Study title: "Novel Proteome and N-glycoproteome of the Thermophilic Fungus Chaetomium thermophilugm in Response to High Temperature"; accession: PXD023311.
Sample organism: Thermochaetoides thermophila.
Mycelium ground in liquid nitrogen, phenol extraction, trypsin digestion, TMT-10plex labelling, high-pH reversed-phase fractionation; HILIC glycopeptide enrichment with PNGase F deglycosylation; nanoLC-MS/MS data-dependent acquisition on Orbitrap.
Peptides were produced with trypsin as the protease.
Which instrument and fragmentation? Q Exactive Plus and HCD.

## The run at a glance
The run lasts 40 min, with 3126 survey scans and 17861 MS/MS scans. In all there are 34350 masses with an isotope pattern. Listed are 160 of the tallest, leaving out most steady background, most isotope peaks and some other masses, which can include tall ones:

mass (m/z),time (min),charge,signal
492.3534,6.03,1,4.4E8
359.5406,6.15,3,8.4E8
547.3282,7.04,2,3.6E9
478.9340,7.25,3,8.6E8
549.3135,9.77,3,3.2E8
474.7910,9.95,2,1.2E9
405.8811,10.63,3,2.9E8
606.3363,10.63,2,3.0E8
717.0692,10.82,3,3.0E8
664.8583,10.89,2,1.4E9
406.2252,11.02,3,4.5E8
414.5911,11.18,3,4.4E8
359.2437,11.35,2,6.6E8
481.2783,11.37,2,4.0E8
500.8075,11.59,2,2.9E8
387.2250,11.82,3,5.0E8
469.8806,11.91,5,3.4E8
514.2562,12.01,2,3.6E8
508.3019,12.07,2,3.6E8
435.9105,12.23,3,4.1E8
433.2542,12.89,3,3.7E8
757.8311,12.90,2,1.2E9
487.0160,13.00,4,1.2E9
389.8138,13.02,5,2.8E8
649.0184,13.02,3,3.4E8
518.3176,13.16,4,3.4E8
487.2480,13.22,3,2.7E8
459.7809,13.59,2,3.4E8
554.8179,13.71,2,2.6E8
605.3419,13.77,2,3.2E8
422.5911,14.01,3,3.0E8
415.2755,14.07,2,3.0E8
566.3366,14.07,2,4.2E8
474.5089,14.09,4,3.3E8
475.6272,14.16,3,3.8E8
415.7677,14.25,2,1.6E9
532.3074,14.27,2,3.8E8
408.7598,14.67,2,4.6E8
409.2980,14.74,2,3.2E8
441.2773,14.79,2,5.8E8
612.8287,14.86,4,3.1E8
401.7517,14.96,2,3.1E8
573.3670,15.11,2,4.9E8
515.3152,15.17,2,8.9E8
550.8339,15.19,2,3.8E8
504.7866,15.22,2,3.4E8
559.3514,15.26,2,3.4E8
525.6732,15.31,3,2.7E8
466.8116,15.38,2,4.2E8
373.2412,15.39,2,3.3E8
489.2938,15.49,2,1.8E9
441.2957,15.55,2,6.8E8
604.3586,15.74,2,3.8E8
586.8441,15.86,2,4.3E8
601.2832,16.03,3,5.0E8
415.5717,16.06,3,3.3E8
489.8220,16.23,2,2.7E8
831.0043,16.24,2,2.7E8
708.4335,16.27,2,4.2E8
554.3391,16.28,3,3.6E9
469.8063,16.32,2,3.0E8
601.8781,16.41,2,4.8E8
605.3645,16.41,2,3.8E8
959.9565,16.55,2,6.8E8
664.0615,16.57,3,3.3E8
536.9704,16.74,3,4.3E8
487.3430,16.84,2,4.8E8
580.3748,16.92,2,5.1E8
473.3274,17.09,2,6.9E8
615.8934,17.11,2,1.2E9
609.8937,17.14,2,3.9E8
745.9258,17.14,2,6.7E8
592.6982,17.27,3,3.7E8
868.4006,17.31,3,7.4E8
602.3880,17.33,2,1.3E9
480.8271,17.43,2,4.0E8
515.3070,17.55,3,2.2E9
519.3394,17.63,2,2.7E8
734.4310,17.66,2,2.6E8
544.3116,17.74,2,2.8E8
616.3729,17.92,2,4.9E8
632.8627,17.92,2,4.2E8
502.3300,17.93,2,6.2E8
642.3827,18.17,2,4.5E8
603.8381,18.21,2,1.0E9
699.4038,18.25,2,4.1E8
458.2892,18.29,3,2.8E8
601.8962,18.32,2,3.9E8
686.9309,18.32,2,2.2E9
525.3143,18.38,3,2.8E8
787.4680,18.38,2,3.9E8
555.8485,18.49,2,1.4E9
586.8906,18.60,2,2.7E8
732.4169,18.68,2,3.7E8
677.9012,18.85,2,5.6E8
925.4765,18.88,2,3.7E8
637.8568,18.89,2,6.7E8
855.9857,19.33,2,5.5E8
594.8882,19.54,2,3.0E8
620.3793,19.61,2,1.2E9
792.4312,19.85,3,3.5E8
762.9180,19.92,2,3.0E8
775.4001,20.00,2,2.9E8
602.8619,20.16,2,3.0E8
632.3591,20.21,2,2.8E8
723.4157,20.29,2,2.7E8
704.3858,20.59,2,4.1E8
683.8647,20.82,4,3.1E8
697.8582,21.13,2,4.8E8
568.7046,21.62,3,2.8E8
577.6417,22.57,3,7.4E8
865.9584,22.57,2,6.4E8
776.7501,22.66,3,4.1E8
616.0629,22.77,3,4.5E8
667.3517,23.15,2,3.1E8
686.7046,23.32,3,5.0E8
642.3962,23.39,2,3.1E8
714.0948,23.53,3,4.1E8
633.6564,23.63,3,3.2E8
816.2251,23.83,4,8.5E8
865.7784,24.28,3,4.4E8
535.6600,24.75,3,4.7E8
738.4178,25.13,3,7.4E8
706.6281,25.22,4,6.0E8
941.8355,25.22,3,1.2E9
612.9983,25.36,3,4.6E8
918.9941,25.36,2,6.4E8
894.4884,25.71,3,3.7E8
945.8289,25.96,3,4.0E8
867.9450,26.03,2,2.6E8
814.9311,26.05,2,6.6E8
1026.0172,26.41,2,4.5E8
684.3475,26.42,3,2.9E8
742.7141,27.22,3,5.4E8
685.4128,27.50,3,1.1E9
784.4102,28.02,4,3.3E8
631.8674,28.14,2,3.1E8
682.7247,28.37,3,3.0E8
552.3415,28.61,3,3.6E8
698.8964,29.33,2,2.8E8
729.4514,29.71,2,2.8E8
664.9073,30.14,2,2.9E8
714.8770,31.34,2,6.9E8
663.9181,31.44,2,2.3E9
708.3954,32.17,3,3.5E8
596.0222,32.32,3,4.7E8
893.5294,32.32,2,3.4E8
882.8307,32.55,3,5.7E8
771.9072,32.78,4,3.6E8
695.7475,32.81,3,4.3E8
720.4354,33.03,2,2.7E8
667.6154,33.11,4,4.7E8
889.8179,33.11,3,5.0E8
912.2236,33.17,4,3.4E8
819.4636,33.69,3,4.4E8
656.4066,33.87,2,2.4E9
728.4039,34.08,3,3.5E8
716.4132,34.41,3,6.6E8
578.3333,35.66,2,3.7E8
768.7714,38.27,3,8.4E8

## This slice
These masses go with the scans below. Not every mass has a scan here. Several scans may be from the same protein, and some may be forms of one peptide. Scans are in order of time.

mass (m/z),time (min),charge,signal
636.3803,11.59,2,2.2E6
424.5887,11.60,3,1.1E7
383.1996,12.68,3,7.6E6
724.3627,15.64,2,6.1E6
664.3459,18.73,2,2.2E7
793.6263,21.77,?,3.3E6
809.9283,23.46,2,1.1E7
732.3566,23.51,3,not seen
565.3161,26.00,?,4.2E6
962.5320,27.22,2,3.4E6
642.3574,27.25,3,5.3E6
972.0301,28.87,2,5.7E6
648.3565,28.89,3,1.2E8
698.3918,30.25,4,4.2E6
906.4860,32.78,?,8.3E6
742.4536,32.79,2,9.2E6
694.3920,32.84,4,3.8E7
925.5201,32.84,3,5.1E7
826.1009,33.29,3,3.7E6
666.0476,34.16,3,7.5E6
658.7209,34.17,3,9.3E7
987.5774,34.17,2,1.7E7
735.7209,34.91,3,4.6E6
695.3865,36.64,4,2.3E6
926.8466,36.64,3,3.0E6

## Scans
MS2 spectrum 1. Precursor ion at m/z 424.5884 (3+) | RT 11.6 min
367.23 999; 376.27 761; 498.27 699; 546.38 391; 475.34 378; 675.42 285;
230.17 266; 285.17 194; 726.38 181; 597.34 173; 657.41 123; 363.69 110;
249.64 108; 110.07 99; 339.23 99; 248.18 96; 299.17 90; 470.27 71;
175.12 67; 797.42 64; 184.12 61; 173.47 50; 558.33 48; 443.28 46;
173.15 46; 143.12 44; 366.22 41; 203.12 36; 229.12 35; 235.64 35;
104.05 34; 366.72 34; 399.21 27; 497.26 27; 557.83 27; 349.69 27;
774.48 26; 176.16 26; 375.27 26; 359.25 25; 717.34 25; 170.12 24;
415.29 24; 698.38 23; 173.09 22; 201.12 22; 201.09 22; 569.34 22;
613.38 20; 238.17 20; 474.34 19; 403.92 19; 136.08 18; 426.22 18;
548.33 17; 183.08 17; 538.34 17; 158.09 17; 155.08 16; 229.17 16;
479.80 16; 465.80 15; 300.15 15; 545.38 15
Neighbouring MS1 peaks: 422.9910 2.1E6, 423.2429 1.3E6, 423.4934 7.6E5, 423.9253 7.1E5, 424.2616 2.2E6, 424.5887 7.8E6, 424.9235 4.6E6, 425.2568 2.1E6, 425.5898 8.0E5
Candidate: (tmt)-HMVEAVK(tmt)
Assignment confidence: firm, 99%
From: ER membrane protein complex subunit 2 (CTHT_0066700, G0SGK9, Chaetomium thermophilum)
Assigned peaks: 376.27: y1, 475.34: y2, 238.17: y2++, 546.38: y3, 675.42: y4, 774.48: y5, 367.23: b1, 184.12: b1++, 498.27: b2, 249.64: b2++, 597.34: b3, 299.17: b3++, 726.38: b4, 363.69: b4++, 797.42: b5, 399.21: b5++, 359.25: y1-NH3, 657.41: y4-H2O, 339.23: a1, 470.27: a2, 569.34: a3, 698.38: a4, 173.09: internal EA-CO, 183.08: internal EA-H2O, 201.09: internal EA, 201.12: internal VE-CO, 229.12: internal VE, 300.15: internal VEA, 104.05: immonium M, 110.07: immonium H, 230.17: whole tag

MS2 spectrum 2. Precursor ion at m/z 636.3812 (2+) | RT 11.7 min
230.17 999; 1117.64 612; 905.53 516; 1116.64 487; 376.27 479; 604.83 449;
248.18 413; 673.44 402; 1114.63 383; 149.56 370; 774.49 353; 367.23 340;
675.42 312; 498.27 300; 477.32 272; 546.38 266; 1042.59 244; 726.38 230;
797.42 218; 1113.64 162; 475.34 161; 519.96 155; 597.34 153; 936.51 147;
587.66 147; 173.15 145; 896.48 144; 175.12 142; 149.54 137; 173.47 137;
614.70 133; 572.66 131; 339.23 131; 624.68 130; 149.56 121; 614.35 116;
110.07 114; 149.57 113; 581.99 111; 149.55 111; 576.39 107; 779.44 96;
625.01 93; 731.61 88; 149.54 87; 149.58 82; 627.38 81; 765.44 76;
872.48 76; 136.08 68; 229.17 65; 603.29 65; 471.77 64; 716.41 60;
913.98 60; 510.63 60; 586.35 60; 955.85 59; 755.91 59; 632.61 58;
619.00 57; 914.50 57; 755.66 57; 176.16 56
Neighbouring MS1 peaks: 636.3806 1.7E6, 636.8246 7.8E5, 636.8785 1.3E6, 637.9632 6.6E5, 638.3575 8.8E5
The same neutral mass as scan 1, at another charge and at about the same time. The peaks in common include scan 1's b3, b4, b5, y1, y2, y3, y4 and y5.
Candidate: (tmt)-HMVEAVK(tmt)
Assignment confidence: firm, 99%
From: ER membrane protein complex subunit 2 (CTHT_0066700, G0SGK9, Chaetomium thermophilum)
Assigned peaks: 376.27: y1, 475.34: y2, 546.38: y3, 675.42: y4, 774.49: y5, 905.53: y6, 367.23: b1, 498.27: b2, 597.34: b3, 726.38: b4, 797.42: b5, 896.48: b6, 339.23: a1, 627.38: parent-H2O++, 110.07: immonium H, 230.17: whole tag

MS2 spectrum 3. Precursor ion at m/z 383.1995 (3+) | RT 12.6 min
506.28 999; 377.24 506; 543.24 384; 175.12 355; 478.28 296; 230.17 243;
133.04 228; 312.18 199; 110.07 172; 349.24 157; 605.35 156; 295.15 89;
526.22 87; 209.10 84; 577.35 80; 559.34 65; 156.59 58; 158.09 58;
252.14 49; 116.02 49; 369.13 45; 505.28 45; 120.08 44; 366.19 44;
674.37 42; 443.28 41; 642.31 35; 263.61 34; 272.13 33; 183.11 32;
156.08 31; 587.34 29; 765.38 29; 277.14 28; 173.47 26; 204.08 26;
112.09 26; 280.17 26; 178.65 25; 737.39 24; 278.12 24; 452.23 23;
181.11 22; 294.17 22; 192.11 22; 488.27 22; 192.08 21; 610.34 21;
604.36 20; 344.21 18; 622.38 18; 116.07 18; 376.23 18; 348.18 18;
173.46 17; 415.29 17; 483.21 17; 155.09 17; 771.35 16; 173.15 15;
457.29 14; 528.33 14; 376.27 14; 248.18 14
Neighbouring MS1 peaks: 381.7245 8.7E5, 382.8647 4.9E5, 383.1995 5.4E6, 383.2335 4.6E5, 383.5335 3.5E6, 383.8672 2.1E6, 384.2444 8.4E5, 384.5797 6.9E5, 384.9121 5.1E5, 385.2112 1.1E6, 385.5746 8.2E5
Candidate: (tmt)-FEVC(cam)AHR
Assignment confidence: firm, 99%
From: Alpha-mannosidase (CTHT_0067100, G0SGP6, Chaetomium thermophilum)
Assigned peaks: 175.12: y1, 312.18: y2, 156.59: y2++, 192.11: y3++, 543.24: y4, 272.13: y4++, 642.31: y5, 771.35: y6, 377.24: b1, 506.28: b2, 605.35: b3, 765.38: b4, 158.09: y1-NH3, 294.17: y2-H2O, 295.15: y2-NH3, 366.19: y3-NH3, 526.22: y4-NH3, 263.61: y4-NH3++, 488.27: b2-H2O, 587.34: b3-H2O, 349.24: a1, 478.28: a2, 577.35: a3, 737.39: a4, 181.11: internal AH-CO, 209.10: internal AH, 369.13: internal C(cam)AH, 110.07: immonium H, 112.09: immonium R-NH3, 120.08: immonium F, 133.04: immonium C(cam), 230.17: whole tag

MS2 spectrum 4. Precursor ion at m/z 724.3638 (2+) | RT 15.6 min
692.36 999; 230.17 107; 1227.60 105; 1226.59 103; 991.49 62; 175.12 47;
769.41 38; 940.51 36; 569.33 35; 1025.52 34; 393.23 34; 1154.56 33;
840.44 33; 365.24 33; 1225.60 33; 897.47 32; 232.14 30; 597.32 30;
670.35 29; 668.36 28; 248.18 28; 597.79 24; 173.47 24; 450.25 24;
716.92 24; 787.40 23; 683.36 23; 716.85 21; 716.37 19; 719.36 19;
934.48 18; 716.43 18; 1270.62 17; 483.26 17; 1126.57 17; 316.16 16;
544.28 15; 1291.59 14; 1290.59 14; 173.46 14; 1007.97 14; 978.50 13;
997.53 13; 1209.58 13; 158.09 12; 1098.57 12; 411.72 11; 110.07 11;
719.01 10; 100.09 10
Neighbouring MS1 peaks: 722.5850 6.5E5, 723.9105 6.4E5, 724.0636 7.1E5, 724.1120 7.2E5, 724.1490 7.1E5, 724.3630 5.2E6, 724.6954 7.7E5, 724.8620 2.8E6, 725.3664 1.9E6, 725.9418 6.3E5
Candidate: (tmt)-YGFATAGQTM(ox)R
Assignment confidence: firm, 99%
From: Alpha-mannosidase (CTHT_0067100, G0SGP6, Chaetomium thermophilum)
Assigned peaks: 175.12: y1, 393.23: b1, 450.25: b2, 597.32: b3, 668.36: b4, 769.41: b5, 840.44: b6, 897.47: b7, 1025.52: b8, 1126.57: b9, 158.09: y1-NH3, 544.28: y5-CH4SO, 716.37: y7-CH4SO, 787.40: y8-CH4SO, 934.48: y9-CH4SO, 991.49: y10-CH4SO, 365.24: a1, 569.33: a3, 997.53: a8, 1098.57: a9, 692.36: parent-CH4SO++, 230.17: whole tag

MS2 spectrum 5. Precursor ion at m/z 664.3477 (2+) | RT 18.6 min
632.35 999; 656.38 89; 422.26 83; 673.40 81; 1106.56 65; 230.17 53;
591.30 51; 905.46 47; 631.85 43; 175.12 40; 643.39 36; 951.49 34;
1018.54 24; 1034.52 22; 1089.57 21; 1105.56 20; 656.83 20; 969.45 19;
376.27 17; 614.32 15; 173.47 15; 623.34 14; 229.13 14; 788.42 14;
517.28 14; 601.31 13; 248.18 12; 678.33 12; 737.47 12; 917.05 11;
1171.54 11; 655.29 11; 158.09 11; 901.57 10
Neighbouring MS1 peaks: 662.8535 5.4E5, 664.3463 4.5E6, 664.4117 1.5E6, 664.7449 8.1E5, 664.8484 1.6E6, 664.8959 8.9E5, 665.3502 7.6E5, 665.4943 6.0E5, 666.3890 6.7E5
Candidate: (tmt)-M(ox)YDSLGGLAR
Assignment confidence: firm, 99%
From: Alpha-mannosidase (CTHT_0067100, G0SGP6, Chaetomium thermophilum)
Assigned peaks: 175.12: y1, 673.40: y7, 788.42: y8, 951.49: y9, 655.29: b3, 969.45: b7, 158.09: y1-NH3, 229.13: y2-NH3, 591.30: b3-CH4SO, 678.33: b4-CH4SO, 905.46: b7-CH4SO, 1018.54: b8-CH4SO, 632.35: parent-CH4SO++, 230.17: whole tag

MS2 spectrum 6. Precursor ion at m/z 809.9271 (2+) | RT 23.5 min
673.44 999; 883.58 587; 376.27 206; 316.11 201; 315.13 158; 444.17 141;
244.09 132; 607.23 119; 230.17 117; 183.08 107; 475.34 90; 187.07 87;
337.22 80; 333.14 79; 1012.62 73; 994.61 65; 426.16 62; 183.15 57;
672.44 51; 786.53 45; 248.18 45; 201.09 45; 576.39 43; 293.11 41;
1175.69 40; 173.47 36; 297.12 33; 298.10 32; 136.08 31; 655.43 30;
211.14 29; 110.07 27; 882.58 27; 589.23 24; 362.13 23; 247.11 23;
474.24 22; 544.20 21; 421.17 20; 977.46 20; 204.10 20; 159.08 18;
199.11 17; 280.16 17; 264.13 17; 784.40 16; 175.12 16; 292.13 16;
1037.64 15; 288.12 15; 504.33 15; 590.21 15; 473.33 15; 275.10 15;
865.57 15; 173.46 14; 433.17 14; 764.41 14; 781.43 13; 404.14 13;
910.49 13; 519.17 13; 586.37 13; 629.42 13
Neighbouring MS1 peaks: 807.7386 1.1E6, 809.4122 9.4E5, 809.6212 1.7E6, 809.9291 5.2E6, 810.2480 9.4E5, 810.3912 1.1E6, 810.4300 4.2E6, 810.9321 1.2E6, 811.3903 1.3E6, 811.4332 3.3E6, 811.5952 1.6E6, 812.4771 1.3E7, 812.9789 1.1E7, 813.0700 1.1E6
Candidate: (ac)-SADQYEPIPTVK(tmt)
Assignment confidence: firm, 99%
From: Alpha-keto ester reductase-like protein (CTHT_0006030, G0RYA8, Chaetomium thermophilum)
Assigned peaks: 376.27: y1, 475.34: y2, 576.39: y3, 673.44: y4, 786.53: y5, 883.58: y6, 1012.62: y7, 1175.69: y8, 201.09: b2, 316.11: b3, 444.17: b4, 607.23: b5, 655.43: y4-H2O, 865.57: y6-H2O, 994.61: y7-H2O, 183.08: b2-H2O, 298.10: b3-H2O, 426.16: b4-H2O, 589.23: b5-H2O, 590.21: b5-NH3, 288.12: a3, 159.08: internal AD-CO, 183.15: internal PI-CO, 187.07: internal AD, 199.11: internal PT, 211.14: internal PI, 244.09: internal DQ, 264.13: internal QY-CO, 275.10: internal YE-H2O, 292.13: internal QY, 293.11: internal YE, 315.13: internal ADQ, 421.17: internal QYE, 136.08: immonium Y, 230.17: whole tag

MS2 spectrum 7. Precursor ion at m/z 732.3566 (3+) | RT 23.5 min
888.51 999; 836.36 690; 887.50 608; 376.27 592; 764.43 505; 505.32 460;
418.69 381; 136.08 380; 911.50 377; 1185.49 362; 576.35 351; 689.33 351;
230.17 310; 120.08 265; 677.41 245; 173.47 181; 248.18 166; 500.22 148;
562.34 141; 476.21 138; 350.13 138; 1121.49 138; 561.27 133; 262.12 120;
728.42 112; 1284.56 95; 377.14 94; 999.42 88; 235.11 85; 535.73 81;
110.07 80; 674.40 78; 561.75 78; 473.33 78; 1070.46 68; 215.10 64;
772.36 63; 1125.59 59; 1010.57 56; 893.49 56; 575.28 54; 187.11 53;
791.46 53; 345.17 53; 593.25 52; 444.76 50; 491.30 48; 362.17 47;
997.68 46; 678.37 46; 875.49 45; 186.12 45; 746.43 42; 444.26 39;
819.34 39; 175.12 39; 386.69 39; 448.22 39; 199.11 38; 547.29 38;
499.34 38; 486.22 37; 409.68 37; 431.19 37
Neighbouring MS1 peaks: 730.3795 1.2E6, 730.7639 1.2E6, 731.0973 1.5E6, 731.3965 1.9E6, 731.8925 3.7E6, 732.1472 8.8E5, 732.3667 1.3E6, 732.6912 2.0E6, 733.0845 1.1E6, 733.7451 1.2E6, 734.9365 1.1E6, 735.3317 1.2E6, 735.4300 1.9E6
Candidate: (tmt)-ESDQM(ox)YADVFSTAEK(tmt)
Assignment confidence: firm, 99%
From: Alpha-mannosidase (CTHT_0067100, G0SGP6, Chaetomium thermophilum)
Assigned peaks: 376.27: y1, 505.32: y2, 576.35: y3, 677.41: y4, 764.43: y5, 911.50: y6, 1010.57: y7, 1125.59: y8, 561.27: b3, 689.33: b4, 836.36: b5, 999.42: b6, 1070.46: b7, 1185.49: b8, 1284.56: b9, 746.43: y5-H2O, 893.49: y6-H2O, 772.36: b5-CH4SO, 819.34: b5-NH3, 1121.49: b8-CH4SO, 187.11: internal DV-CO, 215.10: internal DV, 235.11: internal YA, 350.13: internal YAD, 362.17: internal DVF, 120.08: immonium F, 136.08: immonium Y, 230.17: whole tag

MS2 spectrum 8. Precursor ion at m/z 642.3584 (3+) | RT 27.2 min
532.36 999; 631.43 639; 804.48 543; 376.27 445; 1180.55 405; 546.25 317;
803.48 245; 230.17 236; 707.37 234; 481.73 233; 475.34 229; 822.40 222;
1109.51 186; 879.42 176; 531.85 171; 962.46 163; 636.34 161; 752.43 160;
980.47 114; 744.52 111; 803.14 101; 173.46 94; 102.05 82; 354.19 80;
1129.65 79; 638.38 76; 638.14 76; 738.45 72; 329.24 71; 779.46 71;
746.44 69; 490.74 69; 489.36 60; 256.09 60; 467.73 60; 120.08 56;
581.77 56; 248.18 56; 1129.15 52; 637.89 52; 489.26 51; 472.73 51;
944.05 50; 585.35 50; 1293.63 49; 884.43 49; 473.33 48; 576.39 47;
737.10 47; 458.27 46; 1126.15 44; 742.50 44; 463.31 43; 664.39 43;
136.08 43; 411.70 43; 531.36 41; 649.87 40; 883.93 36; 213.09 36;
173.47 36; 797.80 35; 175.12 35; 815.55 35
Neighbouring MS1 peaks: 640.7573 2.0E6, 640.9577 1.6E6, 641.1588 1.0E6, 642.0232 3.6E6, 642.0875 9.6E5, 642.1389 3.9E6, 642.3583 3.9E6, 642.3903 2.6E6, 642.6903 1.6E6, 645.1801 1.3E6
Candidate: (tmt)-VC(cam)FADGTEAIVGVK(tmt) selected as M+1
Assignment confidence: firm, 99%
From: Ribosomal RNA-processing protein 42 (CTHT_0002870, G0RZG4, Chaetomium thermophilum)
Assigned peaks: 376.27: y1, 475.34: y2, 532.36: y3, 631.43: y4, 744.52: y5, 815.55: y6, 329.24: b1, 636.34: b3, 707.37: b4, 822.40: b5, 879.42: b6, 980.47: b7, 1109.51: b8, 1180.55: b9, 1293.63: b10, 962.46: b7-H2O, 102.05: immonium E, 120.08: immonium F, 230.17: whole tag

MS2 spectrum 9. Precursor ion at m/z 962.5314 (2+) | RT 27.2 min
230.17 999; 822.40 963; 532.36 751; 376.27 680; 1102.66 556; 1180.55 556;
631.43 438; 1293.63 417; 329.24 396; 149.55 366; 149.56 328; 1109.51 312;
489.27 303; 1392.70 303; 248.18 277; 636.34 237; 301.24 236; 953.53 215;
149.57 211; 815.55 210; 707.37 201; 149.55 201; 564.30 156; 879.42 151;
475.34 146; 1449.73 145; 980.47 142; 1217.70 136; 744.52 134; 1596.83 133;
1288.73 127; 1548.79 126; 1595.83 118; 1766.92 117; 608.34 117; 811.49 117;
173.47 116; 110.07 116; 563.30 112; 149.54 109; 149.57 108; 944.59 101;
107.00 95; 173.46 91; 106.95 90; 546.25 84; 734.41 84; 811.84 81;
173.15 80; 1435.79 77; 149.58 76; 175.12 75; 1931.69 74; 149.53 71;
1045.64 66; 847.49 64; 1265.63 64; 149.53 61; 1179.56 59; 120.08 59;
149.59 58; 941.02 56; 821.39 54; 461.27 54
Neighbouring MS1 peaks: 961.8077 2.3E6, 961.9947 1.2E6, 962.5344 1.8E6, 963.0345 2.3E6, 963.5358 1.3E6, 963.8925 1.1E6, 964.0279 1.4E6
Candidate: (tmt)-VC(cam)FADGTEAIVGVK(tmt)
Assignment confidence: firm, 99%
From: Ribosomal RNA-processing protein 42 (CTHT_0002870, G0RZG4, Chaetomium thermophilum)
Assigned peaks: 376.27: y1, 475.34: y2, 532.36: y3, 631.43: y4, 744.52: y5, 815.55: y6, 944.59: y7, 1045.64: y8, 1102.66: y9, 1217.70: y10, 1288.73: y11, 1435.79: y12, 1595.83: y13, 329.24: b1, 489.27: b2, 636.34: b3, 707.37: b4, 822.40: b5, 879.42: b6, 980.47: b7, 1109.51: b8, 1180.55: b9, 1293.63: b10, 1392.70: b11, 1449.73: b12, 1548.79: b13, 301.24: a1, 461.27: a2, 608.34: a3, 1265.63: a10, 953.53: parent-H2O++, 120.08: immonium F, 230.17: whole tag, 1596.83: y13 isotope

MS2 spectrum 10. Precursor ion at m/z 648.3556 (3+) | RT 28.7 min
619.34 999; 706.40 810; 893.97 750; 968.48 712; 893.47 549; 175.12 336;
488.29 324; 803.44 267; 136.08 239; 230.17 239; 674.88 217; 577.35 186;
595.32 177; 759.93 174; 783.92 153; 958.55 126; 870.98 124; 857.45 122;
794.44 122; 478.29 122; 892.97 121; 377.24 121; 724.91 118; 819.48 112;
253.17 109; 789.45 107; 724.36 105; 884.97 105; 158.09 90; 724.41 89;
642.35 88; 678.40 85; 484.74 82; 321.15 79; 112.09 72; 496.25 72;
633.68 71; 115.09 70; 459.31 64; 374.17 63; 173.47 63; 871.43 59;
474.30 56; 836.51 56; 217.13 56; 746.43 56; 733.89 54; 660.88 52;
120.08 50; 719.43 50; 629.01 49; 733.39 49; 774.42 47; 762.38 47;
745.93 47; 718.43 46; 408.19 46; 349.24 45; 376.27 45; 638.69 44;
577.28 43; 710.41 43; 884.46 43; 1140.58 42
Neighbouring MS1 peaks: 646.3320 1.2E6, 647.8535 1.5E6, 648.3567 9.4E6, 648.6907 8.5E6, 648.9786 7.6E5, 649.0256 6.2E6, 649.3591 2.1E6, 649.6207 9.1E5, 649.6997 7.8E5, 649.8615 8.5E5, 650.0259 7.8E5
Candidate: (tmt)-FTVELRPFEVASYR
Assignment confidence: firm, 99%
From: Alpha-mannosidase (CTHT_0067100, G0SGP6, Chaetomium thermophilum)
Assigned peaks: 175.12: y1, 496.25: y4, 595.32: y5, 724.36: y6, 871.43: y7, 968.48: y8, 484.74: y8++, 619.34: y10++, 733.39: y12++, 783.92: y13++, 377.24: b1, 478.29: b2, 577.35: b3, 706.40: b4, 819.48: b5, 488.29: b6++, 674.88: b9++, 724.41: b10++, 759.93: b11++, 803.44: b12++, 884.97: b13++, 158.09: y1-NH3, 321.15: y2-NH3, 408.19: y3-NH3, 958.55: b6-NH3, 794.44: b12-H2O++, 349.24: a1, 678.40: a4, 642.35: parent-H2O+++, 374.17: internal PFE, 112.09: immonium R-NH3, 120.08: immonium F, 136.08: immonium Y, 230.17: whole tag, 724.91: b10++ isotope, 733.89: y12++ isotope

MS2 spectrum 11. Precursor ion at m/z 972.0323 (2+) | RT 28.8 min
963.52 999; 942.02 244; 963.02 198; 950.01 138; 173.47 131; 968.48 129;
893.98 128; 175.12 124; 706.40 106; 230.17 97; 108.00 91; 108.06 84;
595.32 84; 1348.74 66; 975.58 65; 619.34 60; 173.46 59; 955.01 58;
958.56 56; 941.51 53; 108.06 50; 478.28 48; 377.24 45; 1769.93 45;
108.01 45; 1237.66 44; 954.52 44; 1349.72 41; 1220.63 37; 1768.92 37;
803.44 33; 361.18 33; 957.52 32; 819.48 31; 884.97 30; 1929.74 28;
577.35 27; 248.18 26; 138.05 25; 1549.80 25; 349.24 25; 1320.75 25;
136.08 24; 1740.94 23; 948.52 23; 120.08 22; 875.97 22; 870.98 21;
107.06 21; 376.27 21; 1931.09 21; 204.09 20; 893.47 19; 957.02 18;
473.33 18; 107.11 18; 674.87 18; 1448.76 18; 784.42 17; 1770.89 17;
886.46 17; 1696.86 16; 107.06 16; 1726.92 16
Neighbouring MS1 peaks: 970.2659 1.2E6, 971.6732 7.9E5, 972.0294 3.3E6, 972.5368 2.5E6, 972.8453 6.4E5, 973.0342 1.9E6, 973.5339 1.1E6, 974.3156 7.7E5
Same neutral mass as scan 10, in a different charge state and at about the same time. Shared peaks include that scan's b5, b9++, b12++, b13++, y1, y5, y8 and y10++.
Candidate: (tmt)-FTVELRPFEVASYR
Assignment confidence: firm, 99%
From: Alpha-mannosidase (CTHT_0067100, G0SGP6, Chaetomium thermophilum)
Assigned peaks: 175.12: y1, 595.32: y5, 968.48: y8, 1237.66: y10, 619.34: y10++, 377.24: b1, 478.28: b2, 577.35: b3, 706.40: b4, 819.48: b5, 975.58: b6, 1348.74: b9, 674.87: b9++, 803.44: b12++, 1768.92: b13, 884.97: b13++, 1220.63: y10-NH3, 1448.76: y12-NH3, 1549.80: y13-NH3, 958.56: b6-NH3, 875.97: b13-H2O++, 349.24: a1, 1320.75: a9, 1740.94: a13, 963.02: parent-H2O++, 963.52: parent-NH3++, 120.08: immonium F, 136.08: immonium Y, 230.17: whole tag, 1769.93: b13 isotope

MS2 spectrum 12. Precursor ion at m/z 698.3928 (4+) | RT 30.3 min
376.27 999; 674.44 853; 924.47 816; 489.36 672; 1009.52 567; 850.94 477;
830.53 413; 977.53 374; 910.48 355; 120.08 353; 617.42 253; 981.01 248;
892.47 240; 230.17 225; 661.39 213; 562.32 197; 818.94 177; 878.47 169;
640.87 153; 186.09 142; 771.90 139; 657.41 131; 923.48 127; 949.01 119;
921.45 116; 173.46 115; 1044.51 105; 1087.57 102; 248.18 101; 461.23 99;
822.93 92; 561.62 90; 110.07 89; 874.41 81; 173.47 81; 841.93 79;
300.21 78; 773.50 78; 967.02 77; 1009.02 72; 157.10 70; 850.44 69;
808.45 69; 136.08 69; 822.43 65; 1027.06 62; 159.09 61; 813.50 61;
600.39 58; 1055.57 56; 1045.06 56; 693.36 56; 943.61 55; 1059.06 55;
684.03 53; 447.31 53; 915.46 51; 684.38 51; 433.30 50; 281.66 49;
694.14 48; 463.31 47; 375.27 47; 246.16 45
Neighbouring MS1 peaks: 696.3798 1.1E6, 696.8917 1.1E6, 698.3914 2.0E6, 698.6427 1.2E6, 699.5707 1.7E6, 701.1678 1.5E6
Candidate: (tmt)-GFQVFDK(tmt)DM(ox)TGFIGVGQLK(tmt)
Assignment confidence: firm, 99%
From: Calmodulin (CTHT_0036700, G0S7L0, Chaetomium thermophilum)
Assigned peaks: 376.27: y1, 489.36: y2, 617.42: y3, 674.44: y4, 773.50: y5, 830.53: y6, 943.61: y7, 562.32: b3, 661.39: b4, 808.45: b5, 923.48: b6, 640.87: b7++, 771.90: b9++, 822.43: b10++, 850.94: b11++, 924.47: b12++, 981.01: b13++, 1009.52: b14++, 1059.06: b15++, 1087.57: b16++, 600.39: y3-NH3, 657.41: y4-NH3, 813.50: y6-NH3, 841.93: b11-H2O++, 915.46: b12-H2O++, 694.14: parent-NH3++++, 157.10: internal GV, 186.09: internal GQ, 120.08: immonium F, 230.17: whole tag, 822.93: b10++ isotope

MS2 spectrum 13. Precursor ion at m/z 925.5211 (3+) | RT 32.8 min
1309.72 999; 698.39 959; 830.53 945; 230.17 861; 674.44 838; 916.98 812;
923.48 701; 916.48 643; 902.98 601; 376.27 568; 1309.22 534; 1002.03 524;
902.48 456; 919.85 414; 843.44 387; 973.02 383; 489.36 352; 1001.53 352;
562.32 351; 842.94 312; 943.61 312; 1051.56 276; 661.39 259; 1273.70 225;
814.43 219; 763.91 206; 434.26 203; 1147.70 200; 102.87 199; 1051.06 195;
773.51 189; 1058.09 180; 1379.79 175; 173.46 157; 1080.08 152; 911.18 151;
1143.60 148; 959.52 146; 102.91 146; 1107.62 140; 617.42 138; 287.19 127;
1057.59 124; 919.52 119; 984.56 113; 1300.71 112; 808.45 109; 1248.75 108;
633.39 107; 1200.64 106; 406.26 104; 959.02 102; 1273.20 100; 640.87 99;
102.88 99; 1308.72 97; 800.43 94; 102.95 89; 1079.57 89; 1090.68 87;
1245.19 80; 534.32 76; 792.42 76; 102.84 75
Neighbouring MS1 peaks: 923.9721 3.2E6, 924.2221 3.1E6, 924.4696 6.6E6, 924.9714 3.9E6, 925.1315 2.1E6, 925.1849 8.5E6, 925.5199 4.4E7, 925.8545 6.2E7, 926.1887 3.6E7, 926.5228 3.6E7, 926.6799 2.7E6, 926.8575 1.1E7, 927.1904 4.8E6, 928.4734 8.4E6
Against scan 12, this peptide measures about 16.00 Da lighter. The peaks in common include scan 12's b7++, y1, y2, y3, y4, y5, y6 and y7. Shifted by that mass, divided by the ion's charge: that scan's b9++ to 763.91, b10++ to 814.43, b11++ to 842.94, b12++ to 916.48, b13++ to 973.02.
Candidate: (tmt)-GFQVFDK(tmt)DMTGFIGVGQLK(tmt)
Assignment confidence: firm, 99%
From: Calmodulin (CTHT_0036700, G0S7L0, Chaetomium thermophilum)
Assigned peaks: 376.27: y1, 489.36: y2, 617.42: y3, 674.44: y4, 773.51: y5, 830.53: y6, 943.61: y7, 1090.68: y8, 1147.70: y9, 1248.75: y10, 1379.79: y11, 1057.59: y15++, 287.19: b1, 434.26: b2, 562.32: b3, 661.39: b4, 808.45: b5, 923.48: b6, 640.87: b7++, 698.39: b8++, 763.91: b9++, 814.43: b10++, 842.94: b11++, 916.48: b12++, 973.02: b13++, 1001.53: b14++, 1051.06: b15++, 1079.57: b16++, 1143.60: b17++, 406.26: a2, 534.32: a3, 633.39: a4, 919.52: parent-H2O+++, 919.85: parent-NH3+++, 230.17: whole tag, 843.44: b11++ isotope, 916.98: b12++ isotope, 1002.03: b14++ isotope, 1051.56: b15++ isotope, 1058.09: y15++ isotope, 1080.08: b16++ isotope

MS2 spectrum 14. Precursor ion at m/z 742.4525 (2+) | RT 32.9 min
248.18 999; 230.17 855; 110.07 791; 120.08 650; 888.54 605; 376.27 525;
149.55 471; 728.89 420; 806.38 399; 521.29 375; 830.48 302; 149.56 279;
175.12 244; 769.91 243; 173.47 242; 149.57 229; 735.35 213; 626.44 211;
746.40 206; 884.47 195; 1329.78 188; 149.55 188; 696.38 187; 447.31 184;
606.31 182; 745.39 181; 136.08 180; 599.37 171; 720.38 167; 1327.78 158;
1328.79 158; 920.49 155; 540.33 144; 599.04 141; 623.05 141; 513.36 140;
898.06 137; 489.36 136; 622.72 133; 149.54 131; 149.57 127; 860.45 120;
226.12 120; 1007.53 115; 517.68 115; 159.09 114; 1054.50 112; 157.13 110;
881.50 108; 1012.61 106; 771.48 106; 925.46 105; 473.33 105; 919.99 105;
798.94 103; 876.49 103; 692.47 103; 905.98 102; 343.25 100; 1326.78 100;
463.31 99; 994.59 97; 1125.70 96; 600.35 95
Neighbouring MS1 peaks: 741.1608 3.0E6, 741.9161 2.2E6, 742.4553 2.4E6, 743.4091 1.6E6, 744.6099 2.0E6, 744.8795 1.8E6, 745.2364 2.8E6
Candidate: (tmt)-ELSVLISQIPR
Assignment confidence: tentative, 55%
From: Cyclin-D1-binding protein 1-like N-terminal domain-containing protein (CTHT_0046410, G0S9M3, Chaetomium thermophilum), if the peptide is right
Assigned peaks: 175.12: y1, 600.35: y5, 1012.61: y9, 1125.70: y10, 771.48: b5, 994.59: y9-H2O, 230.17: whole tag

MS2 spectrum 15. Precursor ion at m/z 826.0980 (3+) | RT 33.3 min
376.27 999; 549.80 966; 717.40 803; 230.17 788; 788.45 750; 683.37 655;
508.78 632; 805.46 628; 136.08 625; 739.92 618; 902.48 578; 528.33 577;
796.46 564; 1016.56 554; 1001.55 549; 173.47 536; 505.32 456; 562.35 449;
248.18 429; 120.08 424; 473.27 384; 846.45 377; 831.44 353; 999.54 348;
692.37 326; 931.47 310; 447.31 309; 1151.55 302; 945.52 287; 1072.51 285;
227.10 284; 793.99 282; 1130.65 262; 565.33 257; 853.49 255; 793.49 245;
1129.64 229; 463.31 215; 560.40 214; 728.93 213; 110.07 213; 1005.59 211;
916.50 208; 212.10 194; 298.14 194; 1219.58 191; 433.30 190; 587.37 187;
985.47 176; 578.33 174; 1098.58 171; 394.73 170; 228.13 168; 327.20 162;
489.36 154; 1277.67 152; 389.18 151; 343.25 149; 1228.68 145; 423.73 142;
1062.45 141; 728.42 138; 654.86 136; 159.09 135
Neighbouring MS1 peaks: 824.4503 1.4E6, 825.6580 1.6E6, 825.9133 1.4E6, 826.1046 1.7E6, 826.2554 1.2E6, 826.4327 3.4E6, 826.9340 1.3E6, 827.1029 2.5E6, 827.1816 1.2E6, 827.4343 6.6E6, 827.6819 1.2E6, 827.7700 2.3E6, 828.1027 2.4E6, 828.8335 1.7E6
Candidate: (tmt)-WADLSEYGYGVSILNDSK(tmt) selected as M+1
Assignment confidence: good, 90%
From: Alpha-mannosidase (CTHT_0067100, G0SGP6, Chaetomium thermophilum)
Assigned peaks: 376.27: y1, 463.31: y2, 578.33: y3, 692.37: y4, 805.46: y5, 931.47: b6, 1151.55: b8, 136.08: immonium Y, 159.09: immonium W, 230.17: whole tag

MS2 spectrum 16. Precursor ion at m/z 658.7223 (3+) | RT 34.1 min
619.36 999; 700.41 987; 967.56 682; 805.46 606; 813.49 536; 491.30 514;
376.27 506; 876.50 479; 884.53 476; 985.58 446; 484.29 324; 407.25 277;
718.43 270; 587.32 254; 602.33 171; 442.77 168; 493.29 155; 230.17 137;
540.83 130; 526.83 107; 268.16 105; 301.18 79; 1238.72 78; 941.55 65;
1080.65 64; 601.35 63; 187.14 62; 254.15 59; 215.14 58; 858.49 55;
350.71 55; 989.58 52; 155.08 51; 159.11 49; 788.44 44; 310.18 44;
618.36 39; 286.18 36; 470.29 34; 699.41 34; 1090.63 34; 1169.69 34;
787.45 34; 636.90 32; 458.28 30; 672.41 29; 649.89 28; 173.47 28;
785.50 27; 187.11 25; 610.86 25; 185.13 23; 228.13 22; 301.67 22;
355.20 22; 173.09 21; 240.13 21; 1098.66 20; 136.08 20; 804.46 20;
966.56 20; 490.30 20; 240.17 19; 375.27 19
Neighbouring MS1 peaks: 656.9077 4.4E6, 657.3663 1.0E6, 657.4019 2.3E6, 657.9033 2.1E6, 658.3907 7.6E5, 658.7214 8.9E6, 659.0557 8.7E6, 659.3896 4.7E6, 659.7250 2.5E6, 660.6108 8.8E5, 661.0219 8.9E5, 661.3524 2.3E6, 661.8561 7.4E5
Candidate: (tmt)-DLELLATIASVQDK(tmt)
Assignment confidence: firm, 99%
From: Alpha-mannosidase (CTHT_0067100, G0SGP6, Chaetomium thermophilum)
Assigned peaks: 376.27: y1, 491.30: y2, 619.36: y3, 310.18: y3++, 718.43: y4, 805.46: y5, 876.50: y6, 989.58: y7, 1090.63: y8, 458.28: b2, 587.32: b3, 700.41: b4, 813.49: b5, 884.53: b6, 985.58: b7, 1098.66: b8, 1169.69: b9, 601.35: y3-H2O, 602.33: y3-NH3, 301.18: y3-H2O++, 301.67: y3-NH3++, 787.45: y5-H2O, 788.44: y5-NH3, 858.49: y6-H2O, 967.56: b7-H2O, 1080.65: b8-H2O, 1238.72: b10-H2O, 672.41: a4, 785.50: a5, 155.08: internal AT-H2O, 159.11: internal SV-CO, 173.09: internal AT, 185.13: internal LA, 187.11: internal SV, 187.14: internal TI-CO, 215.14: internal TI, 228.13: internal VQ, 268.16: internal LAT-H2O, 286.18: internal LAT, 230.17: whole tag

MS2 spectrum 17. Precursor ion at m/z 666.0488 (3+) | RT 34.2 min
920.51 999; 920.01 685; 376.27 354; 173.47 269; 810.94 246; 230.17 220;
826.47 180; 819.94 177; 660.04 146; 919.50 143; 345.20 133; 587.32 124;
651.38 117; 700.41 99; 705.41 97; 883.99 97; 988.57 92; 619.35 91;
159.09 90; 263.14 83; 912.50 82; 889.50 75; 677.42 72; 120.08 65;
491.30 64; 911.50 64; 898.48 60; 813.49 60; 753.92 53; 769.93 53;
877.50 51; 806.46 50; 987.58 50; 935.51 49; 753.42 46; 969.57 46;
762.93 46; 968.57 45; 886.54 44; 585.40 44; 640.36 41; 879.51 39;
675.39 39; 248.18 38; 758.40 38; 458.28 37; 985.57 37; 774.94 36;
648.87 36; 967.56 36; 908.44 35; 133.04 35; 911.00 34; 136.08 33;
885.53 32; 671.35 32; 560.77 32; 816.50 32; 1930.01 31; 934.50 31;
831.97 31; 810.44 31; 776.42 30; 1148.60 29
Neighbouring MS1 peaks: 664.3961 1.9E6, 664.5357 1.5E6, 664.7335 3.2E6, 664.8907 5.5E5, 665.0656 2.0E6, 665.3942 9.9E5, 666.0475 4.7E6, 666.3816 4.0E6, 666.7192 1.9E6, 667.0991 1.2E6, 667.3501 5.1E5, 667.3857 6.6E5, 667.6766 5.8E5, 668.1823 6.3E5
Candidate: unidentified

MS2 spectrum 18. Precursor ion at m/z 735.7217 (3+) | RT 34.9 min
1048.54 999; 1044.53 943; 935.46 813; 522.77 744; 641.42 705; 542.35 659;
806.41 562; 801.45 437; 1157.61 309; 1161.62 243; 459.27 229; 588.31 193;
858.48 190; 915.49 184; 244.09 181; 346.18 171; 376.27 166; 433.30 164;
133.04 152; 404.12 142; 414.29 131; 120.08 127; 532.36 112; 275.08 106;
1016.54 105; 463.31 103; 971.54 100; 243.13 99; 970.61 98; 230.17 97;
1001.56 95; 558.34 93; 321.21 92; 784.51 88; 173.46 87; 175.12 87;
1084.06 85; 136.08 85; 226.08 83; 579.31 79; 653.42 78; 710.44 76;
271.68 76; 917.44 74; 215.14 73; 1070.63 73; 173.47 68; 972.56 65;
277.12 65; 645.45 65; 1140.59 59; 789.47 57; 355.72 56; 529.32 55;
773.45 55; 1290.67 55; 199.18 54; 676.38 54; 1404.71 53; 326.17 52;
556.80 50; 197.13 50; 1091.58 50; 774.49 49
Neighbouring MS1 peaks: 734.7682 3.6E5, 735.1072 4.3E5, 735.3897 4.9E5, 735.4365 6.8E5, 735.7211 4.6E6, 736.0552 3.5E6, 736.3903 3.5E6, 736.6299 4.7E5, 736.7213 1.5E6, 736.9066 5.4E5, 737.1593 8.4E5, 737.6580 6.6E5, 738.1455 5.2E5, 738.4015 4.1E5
Candidate: (tmt)-ALQVC(cam)NEIIEAFELGNR
Assignment confidence: firm, 99%
From: Alpha-mannosidase (CTHT_0067100, G0SGP6, Chaetomium thermophilum)
Assigned peaks: 175.12: y1, 346.18: y3, 459.27: y4, 588.31: y5, 806.41: y7, 935.46: y8, 1048.54: y9, 1161.62: y10, 1290.67: y11, 1404.71: y12, 414.29: b2, 542.35: b3, 641.42: b4, 801.45: b5, 915.49: b6, 1044.53: b7, 1157.61: b8, 917.44: y8-H2O, 1140.59: b8-NH3, 773.45: a5, 1016.54: a7, 215.14: internal EI-CO, 226.08: internal NE-H2O, 243.13: internal EI, 244.09: internal NE, 275.08: internal C(cam)N, 277.12: internal FE, 404.12: internal C(cam)NE, 120.08: immonium F, 133.04: immonium C(cam), 230.17: whole tag

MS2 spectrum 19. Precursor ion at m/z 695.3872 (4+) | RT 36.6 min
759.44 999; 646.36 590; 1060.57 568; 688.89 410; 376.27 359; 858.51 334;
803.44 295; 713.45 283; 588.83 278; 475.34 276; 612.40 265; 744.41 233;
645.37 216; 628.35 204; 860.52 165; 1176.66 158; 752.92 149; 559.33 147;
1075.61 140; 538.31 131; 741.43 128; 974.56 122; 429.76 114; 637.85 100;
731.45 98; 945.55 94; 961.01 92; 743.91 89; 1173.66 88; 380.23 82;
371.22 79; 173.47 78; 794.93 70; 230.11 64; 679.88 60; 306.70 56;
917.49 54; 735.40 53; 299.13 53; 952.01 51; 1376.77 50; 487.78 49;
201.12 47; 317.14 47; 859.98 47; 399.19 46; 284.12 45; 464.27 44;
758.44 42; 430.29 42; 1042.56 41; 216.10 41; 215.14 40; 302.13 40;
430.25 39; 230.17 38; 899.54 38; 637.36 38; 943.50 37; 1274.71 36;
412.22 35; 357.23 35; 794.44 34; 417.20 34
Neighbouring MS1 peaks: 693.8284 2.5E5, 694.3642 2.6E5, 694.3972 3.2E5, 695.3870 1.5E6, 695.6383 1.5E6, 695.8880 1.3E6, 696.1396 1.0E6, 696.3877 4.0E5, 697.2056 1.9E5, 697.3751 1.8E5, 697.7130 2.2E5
Candidate: (tmt)-TVESIVSDLTQSLTTNFTHVK(tmt)
Assignment confidence: firm, 99%
From: Aspartyl-tRNA synthetase-like protein (CTHT_0060810, G0SF50, Chaetomium thermophilum)
Assigned peaks: 376.27: y1, 475.34: y2, 612.40: y3, 306.70: y3++, 713.45: y4, 357.23: y4++, 860.52: y5, 974.56: y6, 487.78: y6++, 1075.61: y7, 538.31: y7++, 1176.66: y8, 588.83: y8++, 645.37: y9++, 1376.77: y10, 688.89: y10++, 752.92: y11++, 803.44: y12++, 859.98: y13++, 917.49: y14++, 961.01: y15++, 430.29: b2, 559.33: b3, 646.36: b4, 759.44: b5, 858.51: b6, 945.55: b7, 1060.57: b8, 1173.66: b9, 1274.71: b10, 679.88: y10-H2O++, 743.91: y11-H2O++, 744.41: y11-NH3++, 794.44: y12-H2O++, 794.93: y12-NH3++, 952.01: y15-H2O++, 628.35: b4-H2O, 741.43: b5-H2O, 1042.56: b8-H2O, 731.45: a5, 201.12: internal SI, 215.14: internal LT, 216.10: internal QS, 230.11: internal TQ, 284.12: internal VSD-H2O, 299.13: internal TQS-H2O, 302.13: internal VSD, 317.14: internal TQS, 417.20: internal SDLT, 230.17: whole tag

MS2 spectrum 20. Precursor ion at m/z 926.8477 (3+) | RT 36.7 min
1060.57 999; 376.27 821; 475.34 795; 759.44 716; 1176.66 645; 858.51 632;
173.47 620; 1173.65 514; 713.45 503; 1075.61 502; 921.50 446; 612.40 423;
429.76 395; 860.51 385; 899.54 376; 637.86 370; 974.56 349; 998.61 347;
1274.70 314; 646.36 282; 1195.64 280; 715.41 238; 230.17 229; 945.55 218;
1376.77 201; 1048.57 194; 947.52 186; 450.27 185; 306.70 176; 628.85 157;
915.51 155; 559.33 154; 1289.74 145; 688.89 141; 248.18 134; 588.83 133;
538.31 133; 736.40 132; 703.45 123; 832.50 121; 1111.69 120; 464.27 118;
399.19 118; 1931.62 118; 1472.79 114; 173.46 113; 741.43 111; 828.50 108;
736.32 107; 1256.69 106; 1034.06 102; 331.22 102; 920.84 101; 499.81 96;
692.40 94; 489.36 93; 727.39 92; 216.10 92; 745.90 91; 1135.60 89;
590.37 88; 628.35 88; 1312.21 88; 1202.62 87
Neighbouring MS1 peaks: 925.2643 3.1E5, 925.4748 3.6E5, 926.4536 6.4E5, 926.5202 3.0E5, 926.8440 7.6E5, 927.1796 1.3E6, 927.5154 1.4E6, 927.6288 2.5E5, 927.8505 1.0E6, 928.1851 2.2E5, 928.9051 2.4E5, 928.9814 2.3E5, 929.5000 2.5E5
Same neutral mass as scan 19, at another charge and at about the same time. The peaks in common include that scan's y5, y6, y7, y7++, y8, y8++, y10 and y10++.
Candidate: (tmt)-TVESIVSDLTQSLTTNFTHVK(tmt)
Assignment confidence: firm, 99%
From: Aspartyl-tRNA synthetase-like protein (CTHT_0060810, G0SF50, Chaetomium thermophilum)
Assigned peaks: 376.27: y1, 475.34: y2, 612.40: y3, 306.70: y3++, 713.45: y4, 860.51: y5, 974.56: y6, 1075.61: y7, 538.31: y7++, 1176.66: y8, 588.83: y8++, 1289.74: y9, 1376.77: y10, 688.89: y10++, 331.22: b1, 559.33: b3, 646.36: b4, 759.44: b5, 858.51: b6, 945.55: b7, 1060.57: b8, 1173.65: b9, 1274.70: b10, 628.35: b4-H2O, 741.43: b5-H2O, 1256.69: b10-H2O, 920.84: parent-H2O+++, 216.10: internal QS, 230.17: whole tag

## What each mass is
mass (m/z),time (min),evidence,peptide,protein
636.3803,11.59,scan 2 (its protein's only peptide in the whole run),(tmt)-HMVEAVK(tmt),ER membrane protein complex subunit 2 (G0SGK9) (rests on one peptide)
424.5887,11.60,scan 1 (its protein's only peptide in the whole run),(tmt)-HMVEAVK(tmt),ER membrane protein complex subunit 2 (G0SGK9) (rests on one peptide)
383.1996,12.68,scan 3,(tmt)-FEVC(cam)AHR,Alpha-mannosidase (G0SGP6)
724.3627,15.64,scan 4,(tmt)-YGFATAGQTM(ox)R,Alpha-mannosidase (G0SGP6)
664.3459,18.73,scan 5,(tmt)-M(ox)YDSLGGLAR,Alpha-mannosidase (G0SGP6)
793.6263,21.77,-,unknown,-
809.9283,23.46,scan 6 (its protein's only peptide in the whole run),(ac)-SADQYEPIPTVK(tmt),Alpha-keto ester reductase-like protein (G0RYA8) (rests on one peptide)
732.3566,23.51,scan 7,(tmt)-ESDQM(ox)YADVFSTAEK(tmt),Alpha-mannosidase (G0SGP6)
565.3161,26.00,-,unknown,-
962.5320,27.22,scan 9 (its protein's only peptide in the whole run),(tmt)-VC(cam)FADGTEAIVGVK(tmt),Ribosomal RNA-processing protein 42 (G0RZG4) (rests on one peptide)
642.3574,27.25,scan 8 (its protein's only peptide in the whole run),(tmt)-VC(cam)FADGTEAIVGVK(tmt) selected as M+1,Ribosomal RNA-processing protein 42 (G0RZG4) (rests on one peptide)
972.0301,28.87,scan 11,(tmt)-FTVELRPFEVASYR,Alpha-mannosidase (G0SGP6)
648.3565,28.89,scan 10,(tmt)-FTVELRPFEVASYR,Alpha-mannosidase (G0SGP6)
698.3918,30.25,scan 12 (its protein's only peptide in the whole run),(tmt)-GFQVFDK(tmt)DM(ox)TGFIGVGQLK(tmt),Calmodulin (G0S7L0) (rests on one peptide)
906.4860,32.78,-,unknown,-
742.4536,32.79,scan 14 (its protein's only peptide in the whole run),(tmt)-ELSVLISQIPR (uncertain),"Cyclin-D1-binding protein 1-like N-terminal domain-containing protein (G0S9M3), if the peptide is right (rests on one peptide)"
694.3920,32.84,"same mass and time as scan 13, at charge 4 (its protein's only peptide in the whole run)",(tmt)-GFQVFDK(tmt)DMTGFIGVGQLK(tmt),Calmodulin (G0S7L0) (rests on one peptide)
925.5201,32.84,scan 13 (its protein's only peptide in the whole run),(tmt)-GFQVFDK(tmt)DMTGFIGVGQLK(tmt),Calmodulin (G0S7L0) (rests on one peptide)
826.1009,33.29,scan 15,(tmt)-WADLSEYGYGVSILNDSK(tmt) selected as M+1,Alpha-mannosidase (G0SGP6)
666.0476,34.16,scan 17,unknown,-
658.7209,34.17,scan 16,(tmt)-DLELLATIASVQDK(tmt),Alpha-mannosidase (G0SGP6)
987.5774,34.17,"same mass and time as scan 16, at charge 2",(tmt)-DLELLATIASVQDK(tmt),Alpha-mannosidase (G0SGP6)
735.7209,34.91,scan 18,(tmt)-ALQVC(cam)NEIIEAFELGNR,Alpha-mannosidase (G0SGP6)
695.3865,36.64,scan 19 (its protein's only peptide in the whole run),(tmt)-TVESIVSDLTQSLTTNFTHVK(tmt),Aspartyl-tRNA synthetase-like protein (G0SF50) (rests on one peptide)
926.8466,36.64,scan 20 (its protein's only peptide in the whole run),(tmt)-TVESIVSDLTQSLTTNFTHVK(tmt),Aspartyl-tRNA synthetase-like protein (G0SF50) (rests on one peptide)

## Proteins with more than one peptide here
- Scans 3, 4, 5, 7, 10, 11, 15, 16 and 18: 8 peptides of Alpha-mannosidase (CTHT_0067100, G0SGP6, Chaetomium thermophilum). These scans cover residues 237-253, 579-592, 628-642, 880-915, 1021-1030 and 1062-1075 of its 1079 residues.